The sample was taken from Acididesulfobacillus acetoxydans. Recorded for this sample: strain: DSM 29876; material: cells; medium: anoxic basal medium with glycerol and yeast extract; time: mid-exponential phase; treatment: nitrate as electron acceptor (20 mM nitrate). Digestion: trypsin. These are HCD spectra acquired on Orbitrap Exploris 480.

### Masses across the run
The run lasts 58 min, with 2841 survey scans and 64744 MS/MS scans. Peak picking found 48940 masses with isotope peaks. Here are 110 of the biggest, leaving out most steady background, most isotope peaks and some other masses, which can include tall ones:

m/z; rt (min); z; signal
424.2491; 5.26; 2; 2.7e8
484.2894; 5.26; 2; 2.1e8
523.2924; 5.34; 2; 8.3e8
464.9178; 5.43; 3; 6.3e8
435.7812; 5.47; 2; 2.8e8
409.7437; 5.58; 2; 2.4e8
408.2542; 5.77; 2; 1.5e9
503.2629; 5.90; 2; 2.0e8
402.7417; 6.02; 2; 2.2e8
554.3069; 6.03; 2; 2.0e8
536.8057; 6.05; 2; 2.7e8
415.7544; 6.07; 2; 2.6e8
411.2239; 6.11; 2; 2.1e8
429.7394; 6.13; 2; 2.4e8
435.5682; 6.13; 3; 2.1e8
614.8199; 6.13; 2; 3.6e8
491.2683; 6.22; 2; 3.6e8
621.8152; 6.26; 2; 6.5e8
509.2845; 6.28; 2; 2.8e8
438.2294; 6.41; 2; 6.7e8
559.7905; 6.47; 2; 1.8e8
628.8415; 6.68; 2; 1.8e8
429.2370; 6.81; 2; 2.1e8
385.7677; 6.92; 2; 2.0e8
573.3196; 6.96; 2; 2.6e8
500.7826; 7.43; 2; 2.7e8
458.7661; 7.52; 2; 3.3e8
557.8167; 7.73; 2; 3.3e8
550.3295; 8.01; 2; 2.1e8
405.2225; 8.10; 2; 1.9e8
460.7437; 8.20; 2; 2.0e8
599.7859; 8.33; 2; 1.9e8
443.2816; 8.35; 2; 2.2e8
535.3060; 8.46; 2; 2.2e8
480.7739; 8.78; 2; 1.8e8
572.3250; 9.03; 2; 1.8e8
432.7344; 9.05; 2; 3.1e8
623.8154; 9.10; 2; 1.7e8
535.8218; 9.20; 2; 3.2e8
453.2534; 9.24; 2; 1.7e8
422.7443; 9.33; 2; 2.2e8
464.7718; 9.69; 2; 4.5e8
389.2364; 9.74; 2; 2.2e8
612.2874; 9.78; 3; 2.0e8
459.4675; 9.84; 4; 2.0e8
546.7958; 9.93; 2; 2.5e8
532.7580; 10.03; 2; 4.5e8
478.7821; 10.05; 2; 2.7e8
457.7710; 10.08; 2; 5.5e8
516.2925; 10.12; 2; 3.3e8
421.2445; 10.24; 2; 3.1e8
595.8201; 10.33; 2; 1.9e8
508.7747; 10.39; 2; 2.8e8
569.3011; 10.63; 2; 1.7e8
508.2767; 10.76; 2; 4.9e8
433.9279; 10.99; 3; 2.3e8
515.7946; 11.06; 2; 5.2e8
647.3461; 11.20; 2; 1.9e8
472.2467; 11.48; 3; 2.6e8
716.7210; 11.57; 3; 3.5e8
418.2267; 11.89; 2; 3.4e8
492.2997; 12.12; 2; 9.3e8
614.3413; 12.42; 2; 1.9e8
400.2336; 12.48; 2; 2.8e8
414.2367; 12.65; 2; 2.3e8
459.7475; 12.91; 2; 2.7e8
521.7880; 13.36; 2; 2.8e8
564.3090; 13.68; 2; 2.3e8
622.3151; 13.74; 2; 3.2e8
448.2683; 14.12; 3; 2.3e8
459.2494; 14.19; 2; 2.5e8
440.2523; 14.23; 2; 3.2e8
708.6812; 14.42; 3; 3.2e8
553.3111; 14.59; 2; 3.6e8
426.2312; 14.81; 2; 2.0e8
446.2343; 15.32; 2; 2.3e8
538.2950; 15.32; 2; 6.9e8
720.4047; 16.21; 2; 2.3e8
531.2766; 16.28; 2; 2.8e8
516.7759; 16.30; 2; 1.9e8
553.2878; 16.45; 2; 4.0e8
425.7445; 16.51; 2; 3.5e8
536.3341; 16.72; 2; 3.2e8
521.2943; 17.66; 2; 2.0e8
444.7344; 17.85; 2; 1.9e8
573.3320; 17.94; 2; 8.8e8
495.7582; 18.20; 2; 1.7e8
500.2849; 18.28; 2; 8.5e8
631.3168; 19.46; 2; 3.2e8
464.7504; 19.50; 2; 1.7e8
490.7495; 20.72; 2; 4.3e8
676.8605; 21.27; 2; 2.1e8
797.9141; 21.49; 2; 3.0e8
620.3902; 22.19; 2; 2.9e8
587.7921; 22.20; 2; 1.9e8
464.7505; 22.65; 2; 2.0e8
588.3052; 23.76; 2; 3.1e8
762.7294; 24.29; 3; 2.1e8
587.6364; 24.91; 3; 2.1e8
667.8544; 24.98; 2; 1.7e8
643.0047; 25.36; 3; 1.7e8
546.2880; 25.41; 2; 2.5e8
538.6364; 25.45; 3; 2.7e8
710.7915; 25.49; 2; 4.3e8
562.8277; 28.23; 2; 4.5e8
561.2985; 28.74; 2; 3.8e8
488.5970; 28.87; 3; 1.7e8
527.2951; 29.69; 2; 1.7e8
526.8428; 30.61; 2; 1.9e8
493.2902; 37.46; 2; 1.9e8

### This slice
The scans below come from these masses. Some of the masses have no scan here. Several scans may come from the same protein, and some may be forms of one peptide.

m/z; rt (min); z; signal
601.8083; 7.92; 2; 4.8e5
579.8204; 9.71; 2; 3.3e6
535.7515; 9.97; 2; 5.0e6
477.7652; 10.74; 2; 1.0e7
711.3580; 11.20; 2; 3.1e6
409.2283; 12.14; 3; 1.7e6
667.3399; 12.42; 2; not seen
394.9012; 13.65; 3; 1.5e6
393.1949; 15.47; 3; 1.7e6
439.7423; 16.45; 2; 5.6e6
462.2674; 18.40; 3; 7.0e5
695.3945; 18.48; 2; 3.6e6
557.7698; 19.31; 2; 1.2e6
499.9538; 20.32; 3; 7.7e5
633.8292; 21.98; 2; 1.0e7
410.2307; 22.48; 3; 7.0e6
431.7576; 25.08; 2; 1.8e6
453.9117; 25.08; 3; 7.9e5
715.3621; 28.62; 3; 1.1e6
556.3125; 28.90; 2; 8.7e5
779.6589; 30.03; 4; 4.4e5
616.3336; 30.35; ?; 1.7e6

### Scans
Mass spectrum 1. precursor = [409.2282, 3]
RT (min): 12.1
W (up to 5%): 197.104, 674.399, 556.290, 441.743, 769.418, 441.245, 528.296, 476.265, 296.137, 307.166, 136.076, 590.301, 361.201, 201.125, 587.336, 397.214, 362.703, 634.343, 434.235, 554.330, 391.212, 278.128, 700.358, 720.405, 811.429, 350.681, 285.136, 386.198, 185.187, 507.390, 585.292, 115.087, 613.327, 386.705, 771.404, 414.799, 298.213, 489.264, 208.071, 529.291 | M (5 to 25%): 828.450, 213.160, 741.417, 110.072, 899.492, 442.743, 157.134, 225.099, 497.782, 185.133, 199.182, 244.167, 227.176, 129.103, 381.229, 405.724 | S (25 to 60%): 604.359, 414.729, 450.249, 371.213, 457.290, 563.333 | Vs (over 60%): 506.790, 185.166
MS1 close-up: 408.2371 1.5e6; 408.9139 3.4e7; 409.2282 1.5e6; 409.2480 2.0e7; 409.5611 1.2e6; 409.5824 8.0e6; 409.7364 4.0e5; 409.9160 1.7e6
Match: none found

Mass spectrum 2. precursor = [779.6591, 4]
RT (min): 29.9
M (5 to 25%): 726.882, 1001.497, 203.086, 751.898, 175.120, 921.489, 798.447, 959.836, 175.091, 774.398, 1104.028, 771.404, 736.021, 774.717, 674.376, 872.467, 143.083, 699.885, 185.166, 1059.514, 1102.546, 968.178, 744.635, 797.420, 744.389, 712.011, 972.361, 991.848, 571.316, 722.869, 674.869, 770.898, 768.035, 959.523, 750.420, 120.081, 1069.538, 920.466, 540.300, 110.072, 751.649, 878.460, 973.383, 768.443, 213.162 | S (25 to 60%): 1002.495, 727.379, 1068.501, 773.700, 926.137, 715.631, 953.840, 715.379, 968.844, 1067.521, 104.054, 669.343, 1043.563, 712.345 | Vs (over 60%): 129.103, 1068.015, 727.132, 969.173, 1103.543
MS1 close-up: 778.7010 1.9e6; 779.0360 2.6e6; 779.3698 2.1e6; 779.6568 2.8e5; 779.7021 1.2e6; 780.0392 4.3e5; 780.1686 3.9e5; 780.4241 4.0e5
Match: not identified

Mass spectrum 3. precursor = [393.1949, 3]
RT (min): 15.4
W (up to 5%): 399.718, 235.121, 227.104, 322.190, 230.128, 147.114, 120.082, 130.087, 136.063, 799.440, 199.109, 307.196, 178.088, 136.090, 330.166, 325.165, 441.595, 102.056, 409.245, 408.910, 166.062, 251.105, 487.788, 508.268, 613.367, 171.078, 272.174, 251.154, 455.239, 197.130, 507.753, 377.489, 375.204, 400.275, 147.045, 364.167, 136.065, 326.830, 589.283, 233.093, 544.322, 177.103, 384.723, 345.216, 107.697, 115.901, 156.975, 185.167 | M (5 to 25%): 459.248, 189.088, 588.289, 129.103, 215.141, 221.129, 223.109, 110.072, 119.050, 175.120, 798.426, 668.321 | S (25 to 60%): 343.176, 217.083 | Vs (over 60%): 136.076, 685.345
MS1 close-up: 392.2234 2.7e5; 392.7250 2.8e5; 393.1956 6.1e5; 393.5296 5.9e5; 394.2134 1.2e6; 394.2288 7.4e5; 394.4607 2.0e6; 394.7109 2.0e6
Match: YSEIPEHFR
Estimated confidence: near certain
Protein: Glycogen synthase (glgA, A0A8S0X0U8)
Annotated peaks: y1 = 175.12, y2 = 322.19, y3 = 459.25, y3++ = 230.13, y4 = 588.29, y5 = 685.35, y5++ = 343.18, y6 = 798.43, y6++ = 399.72, y8++ = 507.75, b2 = 251.11, y5-NH3 = 668.32, y7-H2O++ = 455.24, b2-H2O = 233.09, a2 = 223.11, int. SE-CO = 189.09, int. PE-CO = 199.11, int. SE = 217.08, int. PE = 227.10, int. SEI = 330.17, imm(E) = 102.06, imm(H) = 110.07, imm(F) = 120.08, imm(Y) = 136.08

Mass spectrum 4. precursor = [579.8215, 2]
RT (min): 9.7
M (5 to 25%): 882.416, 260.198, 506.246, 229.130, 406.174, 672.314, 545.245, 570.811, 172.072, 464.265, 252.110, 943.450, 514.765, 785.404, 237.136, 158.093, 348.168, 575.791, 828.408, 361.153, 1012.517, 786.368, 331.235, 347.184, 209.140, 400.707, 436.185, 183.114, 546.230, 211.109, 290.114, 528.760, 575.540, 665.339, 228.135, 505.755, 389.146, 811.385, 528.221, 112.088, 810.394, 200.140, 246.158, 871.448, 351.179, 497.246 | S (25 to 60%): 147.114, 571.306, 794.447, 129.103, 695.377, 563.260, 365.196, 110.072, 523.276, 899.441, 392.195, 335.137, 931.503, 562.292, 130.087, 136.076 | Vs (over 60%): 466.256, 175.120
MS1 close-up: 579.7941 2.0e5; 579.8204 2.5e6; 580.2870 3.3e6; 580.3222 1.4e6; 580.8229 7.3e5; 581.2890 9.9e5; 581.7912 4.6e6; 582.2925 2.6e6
Match: LNHVNSYAIK
Estimated confidence: near certain
Protein: Beta-lactamase domain-containing protein (DEACI_1881, A0A8S0W320)
Annotated peaks: y1 = 147.11, y2 = 260.20, y3 = 331.24, y6 = 695.38, y7 = 794.45, y8 = 931.50, y8++ = 466.26, y9++ = 523.28, b2 = 228.14, b3 = 365.20, b4 = 464.27, b6 = 665.34, b7 = 828.41, b8 = 899.44, b9 = 1012.52, y1-H2O = 129.10, y1-NH3 = 130.09, y9-NH3++ = 514.77, b2-NH3 = 211.11, b3-H2O = 347.18, b3-NH3 = 348.17, b7-H2O = 810.39, b7-NH3 = 811.39, b8-NH3 = 882.42, a2 = 200.14, a8 = 871.45, precursor-H2O++ = 570.81, precursor-NH3++ = 571.31, int. HV-CO = 209.14, int. HV = 237.14, int. NH = 252.11, int. NHV = 351.18, int. NSYA = 436.19, imm(H) = 110.07, imm(Y) = 136.08

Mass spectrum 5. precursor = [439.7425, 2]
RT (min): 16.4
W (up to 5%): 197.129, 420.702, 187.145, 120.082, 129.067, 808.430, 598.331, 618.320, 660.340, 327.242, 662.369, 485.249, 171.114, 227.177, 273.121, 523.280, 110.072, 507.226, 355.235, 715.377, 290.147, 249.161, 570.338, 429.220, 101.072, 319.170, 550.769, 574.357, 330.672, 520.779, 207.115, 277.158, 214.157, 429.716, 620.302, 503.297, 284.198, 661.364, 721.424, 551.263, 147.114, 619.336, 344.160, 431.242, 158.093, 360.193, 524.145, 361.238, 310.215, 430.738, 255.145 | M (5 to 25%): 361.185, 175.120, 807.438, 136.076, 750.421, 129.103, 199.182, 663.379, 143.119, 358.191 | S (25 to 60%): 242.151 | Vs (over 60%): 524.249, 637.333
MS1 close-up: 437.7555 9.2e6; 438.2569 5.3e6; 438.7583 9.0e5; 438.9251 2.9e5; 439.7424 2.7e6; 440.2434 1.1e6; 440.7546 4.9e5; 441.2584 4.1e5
Match: AGLLYADR
Estimated confidence: near certain
Protein: Glycogen synthase (glgA, A0A8S0X0U8)
Annotated peaks: y1 = 175.12, y2 = 290.15, y3 = 361.19, y4 = 524.25, y5 = 637.33, y5++ = 319.17, y6 = 750.42, y7 = 807.44, b2 = 129.07, b3 = 242.15, b4 = 355.24, y1-NH3 = 158.09, y2-NH3 = 273.12, y3-NH3 = 344.16, y4-NH3 = 507.23, y5-NH3 = 620.30, a2 = 101.07, a3 = 214.16, a4 = 327.24, precursor-H2O++ = 430.74, int. GL-CO = 143.12, int. GL = 171.11, int. LL-CO = 199.18, int. LL = 227.18, int. LY-CO = 249.16, int. LY = 277.16, int. GLL = 284.20, imm(Y) = 136.08

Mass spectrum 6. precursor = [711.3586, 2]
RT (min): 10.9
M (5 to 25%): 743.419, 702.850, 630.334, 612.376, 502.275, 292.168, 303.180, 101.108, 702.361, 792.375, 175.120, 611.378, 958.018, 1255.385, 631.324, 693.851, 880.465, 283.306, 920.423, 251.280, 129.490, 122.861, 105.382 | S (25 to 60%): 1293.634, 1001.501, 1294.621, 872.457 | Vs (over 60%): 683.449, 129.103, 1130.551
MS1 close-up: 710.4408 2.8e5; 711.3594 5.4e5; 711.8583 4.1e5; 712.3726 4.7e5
Match: KYEEELQAQAGR
Estimated confidence: near certain
Protein: Glycogen synthase (glgA, A0A8S0X0U8)
Annotated peaks: y1 = 175.12, y3 = 303.18, y5 = 502.28, y6 = 630.33, y7 = 743.42, y8 = 872.46, y9 = 1001.50, y10 = 1130.55, b2 = 292.17, b6 = 792.38, b7 = 920.42, a1 = 101.11, precursor-H2O++ = 702.36, precursor-NH3++ = 702.85

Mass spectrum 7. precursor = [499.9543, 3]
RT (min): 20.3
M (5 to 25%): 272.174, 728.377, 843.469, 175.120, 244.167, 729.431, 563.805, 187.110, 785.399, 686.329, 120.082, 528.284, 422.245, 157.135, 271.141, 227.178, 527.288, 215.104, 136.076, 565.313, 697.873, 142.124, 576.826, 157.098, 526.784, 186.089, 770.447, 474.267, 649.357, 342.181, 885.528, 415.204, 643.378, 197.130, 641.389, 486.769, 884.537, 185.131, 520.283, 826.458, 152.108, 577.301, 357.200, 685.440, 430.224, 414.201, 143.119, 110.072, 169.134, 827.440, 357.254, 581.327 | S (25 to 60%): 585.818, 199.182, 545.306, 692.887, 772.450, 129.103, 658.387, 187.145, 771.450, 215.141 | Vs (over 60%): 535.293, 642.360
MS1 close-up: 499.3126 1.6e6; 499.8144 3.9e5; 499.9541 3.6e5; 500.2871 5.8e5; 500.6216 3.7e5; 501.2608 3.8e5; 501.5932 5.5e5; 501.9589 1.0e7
Match: LTITPEAAGEIARR
Estimated confidence: near certain
Protein: Holliday junction branch migration complex subunit RuvB (ruvB, A0A8S0X5I6)
Annotated peaks: y1 = 175.12, y7 = 772.45, y8++ = 422.25, y9++ = 486.77, y10++ = 535.29, y11++ = 585.82, y12++ = 642.36, y13++ = 692.89, b2 = 215.14, y8-NH3 = 826.46, y10-NH3++ = 526.78, y11-NH3++ = 577.30, b2-H2O = 197.13, a2 = 187.15, int. IA-CO = 157.14, int. IA = 185.13, y10-NH3++ isotope = 527.29
Probably mixed in: GVNALAEAVR [z=2] - b2 = 157.10, b3 = 271.14, b4 = 342.18, y4 = 474.27, y5 = 545.31, y6 = 658.39, y7 = 729.43, y8 = 843.47

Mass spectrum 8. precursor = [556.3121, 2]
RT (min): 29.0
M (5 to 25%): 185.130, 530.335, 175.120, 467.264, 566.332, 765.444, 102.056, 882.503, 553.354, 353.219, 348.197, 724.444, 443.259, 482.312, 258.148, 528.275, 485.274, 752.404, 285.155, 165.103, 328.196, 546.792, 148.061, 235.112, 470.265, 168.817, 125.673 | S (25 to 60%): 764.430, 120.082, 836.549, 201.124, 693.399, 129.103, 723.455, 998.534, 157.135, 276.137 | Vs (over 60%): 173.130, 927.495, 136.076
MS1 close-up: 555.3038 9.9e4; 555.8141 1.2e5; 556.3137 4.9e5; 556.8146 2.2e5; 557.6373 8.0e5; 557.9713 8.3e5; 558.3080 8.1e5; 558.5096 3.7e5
Match: IAYAYLLER
Estimated confidence: near certain
Protein: HD/PDEase domain protein (DEACI_0548, A0A8S0WLA2)
Annotated peaks: y1 = 175.12, y4 = 530.34, y5 = 693.40, y6 = 764.43, y7 = 927.50, y8 = 998.53, b2 = 185.13, b3 = 348.20, a2 = 157.14, imm(E) = 102.06, imm(Y) = 136.08

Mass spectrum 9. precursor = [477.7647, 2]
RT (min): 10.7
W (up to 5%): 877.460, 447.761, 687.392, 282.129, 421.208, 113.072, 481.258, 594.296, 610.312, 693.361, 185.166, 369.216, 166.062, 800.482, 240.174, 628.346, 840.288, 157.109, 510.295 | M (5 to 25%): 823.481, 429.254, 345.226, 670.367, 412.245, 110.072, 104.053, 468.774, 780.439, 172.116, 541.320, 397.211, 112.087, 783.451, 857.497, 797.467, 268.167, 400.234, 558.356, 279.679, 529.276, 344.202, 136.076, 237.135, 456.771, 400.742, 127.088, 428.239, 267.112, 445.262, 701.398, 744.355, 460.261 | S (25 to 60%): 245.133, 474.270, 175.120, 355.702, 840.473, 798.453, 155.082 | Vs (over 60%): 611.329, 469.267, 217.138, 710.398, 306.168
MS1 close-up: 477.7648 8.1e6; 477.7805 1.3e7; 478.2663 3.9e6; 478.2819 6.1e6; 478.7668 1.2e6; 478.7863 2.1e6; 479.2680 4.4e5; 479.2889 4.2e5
Match: MLVHEGLR
Estimated confidence: near certain
Protein: Beta-lactamase domain-containing protein (DEACI_1881, A0A8S0W320)
Annotated peaks: y1 = 175.12, y3 = 345.23, y4 = 474.27, y5 = 611.33, y5++ = 306.17, y6 = 710.40, y6++ = 355.70, y7 = 823.48, y7++ = 412.25, b2 = 245.13, b3 = 344.20, b4 = 481.26, y1-H2O = 157.11, a2 = 217.14, int. VH = 237.14, int. HE = 267.11, imm(M) = 104.05, imm(H) = 110.07, imm(R-NH3) = 112.09

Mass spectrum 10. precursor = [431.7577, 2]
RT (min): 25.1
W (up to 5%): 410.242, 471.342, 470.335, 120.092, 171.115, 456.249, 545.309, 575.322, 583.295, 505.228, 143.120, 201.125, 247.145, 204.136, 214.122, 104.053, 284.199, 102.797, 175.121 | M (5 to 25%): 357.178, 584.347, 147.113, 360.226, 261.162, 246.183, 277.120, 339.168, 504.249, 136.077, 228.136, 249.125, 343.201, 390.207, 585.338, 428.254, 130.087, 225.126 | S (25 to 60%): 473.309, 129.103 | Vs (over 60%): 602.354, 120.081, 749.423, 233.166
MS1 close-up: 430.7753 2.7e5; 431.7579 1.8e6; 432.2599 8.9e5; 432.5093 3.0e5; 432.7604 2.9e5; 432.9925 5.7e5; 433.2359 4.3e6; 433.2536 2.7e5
Match: LFELNVK
Estimated confidence: near certain
Protein: Thioredoxin (DEACI_1614, A0A8S0WXH1)
Annotated peaks: y1 = 147.11, y2 = 246.18, y3 = 360.23, y4 = 473.31, y5 = 602.35, y6 = 749.42, b2 = 261.16, b3 = 390.21, y1-H2O = 129.10, y1-NH3 = 130.09, y3-NH3 = 343.20, y5-H2O = 584.35, a2 = 233.17, int. NV = 214.12, int. LN = 228.14, int. FE-CO = 249.13, int. FE = 277.12, int. ELN-H2O = 339.17, int. ELN = 357.18, int. ELNV = 456.25, int. FELN = 504.25, imm(F) = 120.08

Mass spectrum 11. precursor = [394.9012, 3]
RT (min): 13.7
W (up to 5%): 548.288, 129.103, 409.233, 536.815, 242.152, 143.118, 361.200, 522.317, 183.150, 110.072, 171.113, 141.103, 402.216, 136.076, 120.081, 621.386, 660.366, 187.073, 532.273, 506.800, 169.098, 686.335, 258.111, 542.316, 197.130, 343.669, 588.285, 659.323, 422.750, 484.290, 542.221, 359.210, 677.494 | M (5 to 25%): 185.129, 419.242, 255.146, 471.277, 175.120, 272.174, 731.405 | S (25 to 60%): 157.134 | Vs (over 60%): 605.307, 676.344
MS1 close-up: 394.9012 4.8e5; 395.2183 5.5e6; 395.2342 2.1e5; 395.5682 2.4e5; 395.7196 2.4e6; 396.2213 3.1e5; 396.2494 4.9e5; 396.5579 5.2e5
Match: VAAPIAKDLER
Estimated confidence: very likely
Protein: ABC-type metal ion transporter, periplasmic subunit (DEACI_2645, A0A8S0WPJ9)
Annotated peaks: y1 = 175.12, y4 = 532.27, y5 = 660.37, y6 = 731.41, y7++ = 422.75, y8++ = 471.28, y9++ = 506.80, y10++ = 542.32, b2 = 171.11, b3 = 242.15, a2 = 143.12
Probably mixed in: LAGEFPR [z=2] - b2 = 185.13, y2 = 272.17, y3 = 419.24, y4 = 548.29, y5 = 605.31, y6 = 676.34

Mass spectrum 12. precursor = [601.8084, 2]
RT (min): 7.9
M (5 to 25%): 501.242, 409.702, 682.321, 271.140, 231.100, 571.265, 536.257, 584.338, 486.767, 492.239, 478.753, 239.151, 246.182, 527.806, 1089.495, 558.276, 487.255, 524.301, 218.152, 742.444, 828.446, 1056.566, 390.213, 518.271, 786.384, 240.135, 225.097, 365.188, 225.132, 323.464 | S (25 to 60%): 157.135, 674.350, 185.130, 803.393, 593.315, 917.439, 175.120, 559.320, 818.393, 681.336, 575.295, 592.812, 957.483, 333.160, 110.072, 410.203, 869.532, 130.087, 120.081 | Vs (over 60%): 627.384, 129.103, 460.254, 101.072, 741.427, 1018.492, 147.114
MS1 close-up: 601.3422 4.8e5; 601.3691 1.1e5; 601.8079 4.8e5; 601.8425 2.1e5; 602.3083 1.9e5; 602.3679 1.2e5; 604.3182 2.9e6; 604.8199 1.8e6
Match: LATNEDVGNAAK
Estimated confidence: near certain
Protein: Trimethylamine methyltransferase MttB (DEACI_1138, A0A8S0Y2B1)
Annotated peaks: y1 = 147.11, y2 = 218.15, y5 = 460.25, y6 = 559.32, y7 = 674.35, y8 = 803.39, y9 = 917.44, y10 = 1018.49, b2 = 185.13, y1-H2O = 129.10, y1-NH3 = 130.09, y10-NH3++ = 501.24, y11-H2O++ = 536.26, a2 = 157.14, precursor-H2O++ = 592.81, int. VGN = 271.14, precursor-H2O++ isotope = 593.32
Probably mixed in: FGQKNPGVQVK [z=2] - y2 = 246.18, b3 = 333.16, b5 = 575.30, y6 = 627.38, y7 = 741.43, b8 = 828.45, y8 = 869.53

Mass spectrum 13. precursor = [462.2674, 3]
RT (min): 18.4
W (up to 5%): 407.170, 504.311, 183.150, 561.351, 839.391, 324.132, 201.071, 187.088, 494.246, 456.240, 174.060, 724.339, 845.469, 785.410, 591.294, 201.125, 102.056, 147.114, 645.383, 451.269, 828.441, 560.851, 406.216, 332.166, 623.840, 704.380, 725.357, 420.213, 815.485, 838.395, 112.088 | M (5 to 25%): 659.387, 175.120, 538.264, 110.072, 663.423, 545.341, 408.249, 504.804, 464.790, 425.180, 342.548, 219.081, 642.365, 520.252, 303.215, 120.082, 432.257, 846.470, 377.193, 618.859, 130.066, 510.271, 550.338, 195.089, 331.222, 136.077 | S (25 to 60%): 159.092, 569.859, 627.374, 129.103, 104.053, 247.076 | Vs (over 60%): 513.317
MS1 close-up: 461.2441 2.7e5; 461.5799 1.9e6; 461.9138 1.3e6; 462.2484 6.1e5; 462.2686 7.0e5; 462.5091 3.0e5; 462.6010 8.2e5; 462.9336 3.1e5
Match: MDLPLGIKGERR
Estimated confidence: near certain
Protein: Thioesterase superfamily (DEACI_1716, A0A8S0VWN6)
Annotated peaks: y1 = 175.12, y2 = 331.22, y5 = 645.38, y7 = 815.49, y7++ = 408.25, y8++ = 464.79, y9++ = 513.32, y9+++ = 342.55, y10++ = 569.86, y11++ = 627.37, b2 = 247.08, y9-H2O++ = 504.31, y9-NH3++ = 504.80, y10-H2O++ = 560.85, y10-NH3++ = 561.35, y11-NH3++ = 618.86, a2 = 219.08, a3 = 332.17, imm(E) = 102.06, imm(M) = 104.05, imm(R-NH3) = 112.09
Probably mixed in: HGETLWNLEKR [z=3] - b2 = 195.09, y2 = 303.22, b3 = 324.13, b4 = 425.18, y3 = 432.26, b5 = 538.26, y4 = 545.34, y5 = 659.39, y6 = 845.47

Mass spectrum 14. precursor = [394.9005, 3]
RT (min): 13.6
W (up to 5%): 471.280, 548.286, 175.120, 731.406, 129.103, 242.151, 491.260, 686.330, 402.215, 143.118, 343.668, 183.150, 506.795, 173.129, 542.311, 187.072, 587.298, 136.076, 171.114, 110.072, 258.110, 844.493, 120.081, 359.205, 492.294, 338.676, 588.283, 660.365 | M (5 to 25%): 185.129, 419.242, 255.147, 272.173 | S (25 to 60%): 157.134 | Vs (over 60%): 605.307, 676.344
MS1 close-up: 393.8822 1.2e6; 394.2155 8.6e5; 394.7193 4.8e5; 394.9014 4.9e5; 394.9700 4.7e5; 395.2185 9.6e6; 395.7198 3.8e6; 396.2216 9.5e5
Same precursor as scan 11 and at about the same time. Recurring here: that scan's b2, b3, y1, y5, y6, y8++, y9++ and y10++.
Match: VAAPIAKDLER
Estimated confidence: very likely
Protein: ABC-type metal ion transporter, periplasmic subunit (DEACI_2645, A0A8S0WPJ9)
Annotated peaks: y1 = 175.12, y5 = 660.37, y6 = 731.41, y7 = 844.49, y8++ = 471.28, y9++ = 506.80, y10++ = 542.31, b2 = 171.11, b3 = 242.15, a2 = 143.12
Probably mixed in: LAGEFPR [z=2] - b2 = 185.13, y2 = 272.17, y3 = 419.24, y4 = 548.29, y5 = 605.31, y6 = 676.34

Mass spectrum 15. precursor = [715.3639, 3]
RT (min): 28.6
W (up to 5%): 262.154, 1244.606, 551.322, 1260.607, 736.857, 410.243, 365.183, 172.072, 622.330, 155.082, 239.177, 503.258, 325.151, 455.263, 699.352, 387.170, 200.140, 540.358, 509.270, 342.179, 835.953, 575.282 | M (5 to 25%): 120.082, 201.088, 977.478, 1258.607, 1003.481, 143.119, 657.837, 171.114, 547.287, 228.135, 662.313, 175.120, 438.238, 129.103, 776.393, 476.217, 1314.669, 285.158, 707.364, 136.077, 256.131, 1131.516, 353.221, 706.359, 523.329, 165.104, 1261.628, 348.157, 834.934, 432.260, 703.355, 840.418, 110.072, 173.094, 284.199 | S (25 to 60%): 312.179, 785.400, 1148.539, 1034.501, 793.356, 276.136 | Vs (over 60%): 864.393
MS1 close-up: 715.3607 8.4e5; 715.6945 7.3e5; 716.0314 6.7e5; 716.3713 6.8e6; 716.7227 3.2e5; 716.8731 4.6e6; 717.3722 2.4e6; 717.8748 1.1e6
Match: AEFQVPGTPTLYHYIDHR
Estimated confidence: near certain
Protein: Thioredoxin (DEACI_1614, A0A8S0WXH1)
Annotated peaks: y1 = 175.12, y2 = 312.18, y5 = 703.36, y6 = 840.42, y7 = 1003.48, y10 = 1314.67, y10++ = 657.84, y13++ = 785.40, y14++ = 834.93, b2 = 201.09, b3 = 348.16, b4 = 476.22, b5 = 575.28, y11-H2O++ = 699.35, y13-H2O++ = 776.39, a2 = 173.09, a5 = 547.29, int. PGT = 256.13, imm(H) = 110.07, imm(F) = 120.08, imm(Y) = 136.08

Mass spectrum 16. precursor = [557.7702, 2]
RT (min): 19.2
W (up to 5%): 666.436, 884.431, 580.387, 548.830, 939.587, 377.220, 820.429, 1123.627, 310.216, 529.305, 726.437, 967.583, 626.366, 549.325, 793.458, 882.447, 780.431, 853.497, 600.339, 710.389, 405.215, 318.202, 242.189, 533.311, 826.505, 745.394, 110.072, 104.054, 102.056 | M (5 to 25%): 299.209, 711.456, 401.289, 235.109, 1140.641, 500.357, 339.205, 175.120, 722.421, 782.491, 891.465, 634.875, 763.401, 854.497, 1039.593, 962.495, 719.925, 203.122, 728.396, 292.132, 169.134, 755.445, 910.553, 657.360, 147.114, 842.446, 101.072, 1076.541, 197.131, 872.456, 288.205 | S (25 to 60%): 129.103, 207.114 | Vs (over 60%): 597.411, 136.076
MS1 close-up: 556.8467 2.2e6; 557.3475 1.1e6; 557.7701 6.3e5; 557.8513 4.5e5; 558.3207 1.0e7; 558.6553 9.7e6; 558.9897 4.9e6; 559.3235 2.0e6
Match: MVDAVSAM[+15.9949]FK
Estimated confidence: toss-up
Protein: Beta-lactamase domain-containing protein (DEACI_1881, A0A8S0W320), if the peptide is right
Annotated peaks: y1 = 147.11, y8 = 884.43, y1-H2O = 129.10, y3-CH4SO = 377.22, a2 = 203.12, imm(M) = 104.05
Probably mixed in: YAGLKTEQANPVILR [z=3] - y1 = 175.12, b2 = 235.11, y2 = 288.21, b3 = 292.13, y3 = 401.29, b4 = 405.22, y4 = 500.36, b5 = 533.31, y5 = 597.41, y6 = 711.46, b7 = 763.40, y7 = 782.49, y8 = 910.55, b9 = 962.50, y9 = 1039.59, b10 = 1076.54, y10 = 1140.64

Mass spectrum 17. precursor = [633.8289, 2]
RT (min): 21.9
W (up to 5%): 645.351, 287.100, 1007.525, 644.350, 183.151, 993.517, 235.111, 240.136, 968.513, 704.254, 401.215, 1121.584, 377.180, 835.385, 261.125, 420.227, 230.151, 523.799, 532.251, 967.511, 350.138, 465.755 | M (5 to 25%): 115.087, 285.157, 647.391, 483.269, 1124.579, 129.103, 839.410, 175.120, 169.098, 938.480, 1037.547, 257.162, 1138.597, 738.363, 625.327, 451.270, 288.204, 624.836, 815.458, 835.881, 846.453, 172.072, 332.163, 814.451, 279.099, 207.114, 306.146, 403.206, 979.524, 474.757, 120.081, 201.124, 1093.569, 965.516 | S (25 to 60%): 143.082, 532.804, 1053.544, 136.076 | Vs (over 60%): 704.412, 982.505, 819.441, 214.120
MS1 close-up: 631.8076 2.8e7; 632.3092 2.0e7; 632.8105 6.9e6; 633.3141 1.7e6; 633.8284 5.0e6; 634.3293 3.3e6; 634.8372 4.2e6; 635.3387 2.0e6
Match: AAAAYDGPVYLR
Estimated confidence: near certain
Protein: 1-deoxy-D-xylulose-5-phosphate synthase (DEACI_0480, A0A8S0X1R0)
Annotated peaks: y1 = 175.12, y2 = 288.20, y3 = 451.27, y5 = 647.39, y6 = 704.41, y7 = 819.44, y8 = 982.51, y9 = 1053.54, y10 = 1124.58, b2 = 143.08, b3 = 214.12, b4 = 285.16, y7-H2O++ = 401.22, a2 = 115.09, a4 = 257.16, int. AY-CO = 207.11, int. AY = 235.11, int. YD = 279.10, int. AAY = 306.15, int. AYD = 350.14, imm(Y) = 136.08
Probably mixed in: KTVVTGVEMFR [z=2] - b2 = 230.15, y6 = 738.36, y7 = 839.41, y8 = 938.48, y9 = 1037.55, y10 = 1138.60

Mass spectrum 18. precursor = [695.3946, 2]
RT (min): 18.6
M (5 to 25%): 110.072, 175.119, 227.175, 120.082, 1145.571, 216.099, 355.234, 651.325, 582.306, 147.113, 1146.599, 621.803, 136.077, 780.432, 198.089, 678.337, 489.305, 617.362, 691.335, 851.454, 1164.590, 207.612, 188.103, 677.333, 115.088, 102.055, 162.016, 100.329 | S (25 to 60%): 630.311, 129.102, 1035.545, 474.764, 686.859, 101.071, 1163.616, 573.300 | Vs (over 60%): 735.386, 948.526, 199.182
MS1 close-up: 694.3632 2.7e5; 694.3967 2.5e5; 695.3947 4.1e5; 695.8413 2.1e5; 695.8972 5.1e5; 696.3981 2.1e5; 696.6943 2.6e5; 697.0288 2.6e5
Match: LIQSPAYQASLAK
Estimated confidence: near certain
Protein: HD/PDEase domain protein (DEACI_0548, A0A8S0WLA2)
Annotated peaks: y1 = 147.11, y5 = 489.31, y6 = 617.36, y7 = 780.43, y8 = 851.45, y9 = 948.53, y9++ = 474.76, y10 = 1035.55, y11 = 1163.62, y11++ = 582.31, b2 = 227.18, b3 = 355.23, y1-H2O = 129.10, y11-NH3 = 1146.60, y11-H2O++ = 573.30, a2 = 199.18, int. QS-CO = 188.10, int. QS-H2O = 198.09, int. QS = 216.10, imm(Q) = 101.07, imm(Y) = 136.08

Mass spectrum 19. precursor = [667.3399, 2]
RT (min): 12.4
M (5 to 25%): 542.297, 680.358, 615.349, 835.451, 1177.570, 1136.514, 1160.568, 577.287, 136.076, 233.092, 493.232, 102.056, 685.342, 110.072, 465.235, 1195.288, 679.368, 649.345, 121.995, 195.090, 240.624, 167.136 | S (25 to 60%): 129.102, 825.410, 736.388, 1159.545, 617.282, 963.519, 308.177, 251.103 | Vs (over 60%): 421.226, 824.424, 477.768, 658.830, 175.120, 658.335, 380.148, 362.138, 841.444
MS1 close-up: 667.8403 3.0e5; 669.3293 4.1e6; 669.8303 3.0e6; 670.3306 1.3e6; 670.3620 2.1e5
Relative to scan 3, the neutral mass is about 156.10 Da heavier. Recurring here: that scan's b2 and y1. Shifted by that mass, divided by the ion's charge: that scan's y3 to 615.35 (y4 here), y5 to 841.44 (y6 here), y5++ to 421.23 (y6++ here), y6++ to 477.77 (y7++ here).
Match: YSEIPEHFRR
Estimated confidence: near certain
Protein: Glycogen synthase (glgA, A0A8S0X0U8)
Annotated peaks: y1 = 175.12, y4 = 615.35, y6 = 841.44, y6++ = 421.23, y7++ = 477.77, b2 = 251.10, b3 = 380.15, b4 = 493.23, b9 = 1159.55, y6-NH3 = 824.42, y9-NH3++ = 577.29, b2-H2O = 233.09, b3-H2O = 362.14, a4 = 465.24, precursor-H2O++ = 658.34, precursor-NH3++ = 658.83, imm(E) = 102.06, imm(H) = 110.07, imm(Y) = 136.08

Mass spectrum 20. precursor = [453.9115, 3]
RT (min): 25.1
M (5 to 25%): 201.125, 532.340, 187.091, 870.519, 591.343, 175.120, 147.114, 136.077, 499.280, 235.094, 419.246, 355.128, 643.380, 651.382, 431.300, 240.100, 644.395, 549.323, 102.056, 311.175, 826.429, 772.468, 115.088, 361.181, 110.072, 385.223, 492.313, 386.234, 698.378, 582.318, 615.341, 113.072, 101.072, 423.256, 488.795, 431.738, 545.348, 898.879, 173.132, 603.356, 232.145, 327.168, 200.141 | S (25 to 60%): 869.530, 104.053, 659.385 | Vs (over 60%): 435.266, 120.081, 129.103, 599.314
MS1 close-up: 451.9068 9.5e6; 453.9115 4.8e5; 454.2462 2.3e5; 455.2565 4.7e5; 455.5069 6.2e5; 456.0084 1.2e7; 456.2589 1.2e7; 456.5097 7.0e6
Match: MMDLPLGIKGER
Estimated confidence: near certain
Protein: Thioesterase superfamily (DEACI_1716, A0A8S0VWN6)
Annotated peaks: y1 = 175.12, y3 = 361.18, y6 = 659.39, y7 = 772.47, y8 = 869.53, y8++ = 435.27, y10++ = 549.32, a2 = 235.09, imm(E) = 102.06, imm(M) = 104.05

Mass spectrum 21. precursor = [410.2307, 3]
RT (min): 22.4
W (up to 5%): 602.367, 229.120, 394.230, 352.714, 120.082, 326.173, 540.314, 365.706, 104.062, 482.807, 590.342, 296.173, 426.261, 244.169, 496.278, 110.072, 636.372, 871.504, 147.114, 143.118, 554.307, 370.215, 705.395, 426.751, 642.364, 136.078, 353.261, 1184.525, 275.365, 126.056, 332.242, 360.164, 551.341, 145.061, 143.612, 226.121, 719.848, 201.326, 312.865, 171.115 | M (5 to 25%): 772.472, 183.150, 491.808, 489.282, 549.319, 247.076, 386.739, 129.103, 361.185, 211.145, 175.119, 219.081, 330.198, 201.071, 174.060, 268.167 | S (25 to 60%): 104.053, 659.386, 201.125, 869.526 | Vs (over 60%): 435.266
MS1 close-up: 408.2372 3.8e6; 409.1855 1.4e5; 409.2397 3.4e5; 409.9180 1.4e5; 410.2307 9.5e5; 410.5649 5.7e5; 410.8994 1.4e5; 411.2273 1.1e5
Relative to scan 20, this peptide measures about 131.04 Da lighter. Recurring here: that scan's y1, y3, y6, y7, y8, y8++ and y10++.
Match: MDLPLGIKGER
Estimated confidence: near certain
Protein: Thioesterase superfamily (DEACI_1716, A0A8S0VWN6)
Annotated peaks: y1 = 175.12, y3 = 361.19, y4 = 489.28, y5 = 602.37, y6 = 659.39, y6++ = 330.20, y7 = 772.47, y7++ = 386.74, y8 = 869.53, y8++ = 435.27, y9++ = 491.81, y10++ = 549.32, b2 = 247.08, b3 = 360.16, y6-NH3 = 642.36, y8-H2O++ = 426.26, y8-NH3++ = 426.75, y9-H2O++ = 482.81, y10-H2O++ = 540.31, a2 = 219.08, int. LG-CO = 143.12, int. LG = 171.12, int. LP-CO = 183.15, int. DL-CO = 201.13, int. LP = 211.15, int. DL = 229.12, int. PLG = 268.17, int. DLP = 326.17, imm(M) = 104.05

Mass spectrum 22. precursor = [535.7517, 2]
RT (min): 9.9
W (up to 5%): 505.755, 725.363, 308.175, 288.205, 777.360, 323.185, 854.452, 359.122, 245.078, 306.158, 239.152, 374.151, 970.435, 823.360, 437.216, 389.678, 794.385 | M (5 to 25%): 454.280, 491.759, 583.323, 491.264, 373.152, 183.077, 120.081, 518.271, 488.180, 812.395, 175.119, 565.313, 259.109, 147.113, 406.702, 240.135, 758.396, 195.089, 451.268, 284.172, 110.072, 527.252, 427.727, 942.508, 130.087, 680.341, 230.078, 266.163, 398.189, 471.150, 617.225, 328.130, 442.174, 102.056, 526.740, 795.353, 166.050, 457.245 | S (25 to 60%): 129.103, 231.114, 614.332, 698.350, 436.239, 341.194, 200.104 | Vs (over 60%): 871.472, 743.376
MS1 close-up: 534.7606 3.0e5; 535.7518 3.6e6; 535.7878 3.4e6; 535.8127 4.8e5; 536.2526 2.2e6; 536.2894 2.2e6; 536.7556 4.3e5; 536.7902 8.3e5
Match: [-18.0106]-EFNDELGHK
Estimated confidence: likely
Protein: Glycogen synthase (glgA, A0A8S0X0U8), if the peptide is right
Annotated peaks: y1 = 147.11, y2 = 284.17, y3 = 341.19, y4 = 454.28, y5 = 583.32, y6 = 698.35, y7 = 812.40, y7++ = 406.70, b2 = 259.11, b3 = 373.15, b4 = 488.18, b5 = 617.23, y1-H2O = 129.10, y1-NH3 = 130.09, y2-H2O = 266.16, y3-H2O = 323.19, y5-H2O = 565.31, y6-H2O = 680.34, y7-H2O = 794.39, y7-NH3++ = 398.19, b4-NH3 = 471.15, a2 = 231.11, precursor-H2O++ = 526.74, int. LGH = 308.18, int. NDE = 359.12, int. ELGH = 437.22, imm(E) = 102.06, imm(H) = 110.07, imm(F) = 120.08

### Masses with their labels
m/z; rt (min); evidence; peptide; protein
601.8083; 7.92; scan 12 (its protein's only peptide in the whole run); LATNEDVGNAAK; Trimethylamine methyltransferase MttB (A0A8S0Y2B1) (rests on one peptide)
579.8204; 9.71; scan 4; LNHVNSYAIK; Beta-lactamase domain-containing protein (A0A8S0W320)
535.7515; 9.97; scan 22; [-18.0106]-EFNDELGHK (uncertain); glgA, if the peptide is right
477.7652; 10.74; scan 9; MLVHEGLR; Beta-lactamase domain-containing protein (A0A8S0W320)
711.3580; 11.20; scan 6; KYEEELQAQAGR; glgA
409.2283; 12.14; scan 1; unknown; -
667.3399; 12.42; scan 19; YSEIPEHFRR; glgA
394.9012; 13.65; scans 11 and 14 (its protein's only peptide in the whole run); VAAPIAKDLER; ABC-type metal ion transporter, periplasmic subunit (A0A8S0WPJ9) (rests on one peptide)
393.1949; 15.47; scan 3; YSEIPEHFR; glgA
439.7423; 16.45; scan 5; AGLLYADR; glgA
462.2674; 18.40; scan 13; MDLPLGIKGERR; Thioesterase superfamily (A0A8S0VWN6)
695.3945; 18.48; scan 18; LIQSPAYQASLAK; HD/PDEase domain protein (A0A8S0WLA2)
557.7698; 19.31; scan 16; MVDAVSAM[+15.9949]FK (uncertain); Beta-lactamase domain-containing protein (A0A8S0W320), if the peptide is right
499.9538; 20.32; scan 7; LTITPEAAGEIARR; ruvB
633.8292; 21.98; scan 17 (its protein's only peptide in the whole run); AAAAYDGPVYLR; 1-deoxy-D-xylulose-5-phosphate synthase (A0A8S0X1R0) (rests on one peptide)
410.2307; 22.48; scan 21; MDLPLGIKGER; Thioesterase superfamily (A0A8S0VWN6)
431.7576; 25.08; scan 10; LFELNVK; Thioredoxin (A0A8S0WXH1)
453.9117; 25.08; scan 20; MMDLPLGIKGER; Thioesterase superfamily (A0A8S0VWN6)
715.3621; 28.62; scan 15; AEFQVPGTPTLYHYIDHR; Thioredoxin (A0A8S0WXH1)
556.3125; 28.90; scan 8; IAYAYLLER; HD/PDEase domain protein (A0A8S0WLA2)
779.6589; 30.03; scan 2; unknown; -
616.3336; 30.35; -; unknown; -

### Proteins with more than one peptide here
- Scans 3, 5, 6 and 19: 4 peptides of Glycogen synthase (glgA, A0A8S0X0U8). These scans cover residues 44-53, 204-211 and 334-345 of its 476 residues. Scan 22 may belong here too.
- Scans 4 and 9: 2 peptides of Beta-lactamase domain-containing protein (DEACI_1881, A0A8S0W320). These scans cover residues 1-8 and 20-29 of its 323 residues. Scan 16 may belong here too.
- Scans 8 and 18: 2 peptides of HD/PDEase domain protein (DEACI_0548, A0A8S0WLA2). These scans cover residues 7-19 and 43-51 of its 160 residues.
- Scans 10 and 15: 2 peptides of Thioredoxin (DEACI_1614, A0A8S0WXH1). These scans cover residues 83-89 and 96-113 of its 138 residues.
- Scans 13, 20 and 21: 3 peptides of Thioesterase superfamily (DEACI_1716, A0A8S0VWN6). These scans cover residues 1-13 of its 132 residues.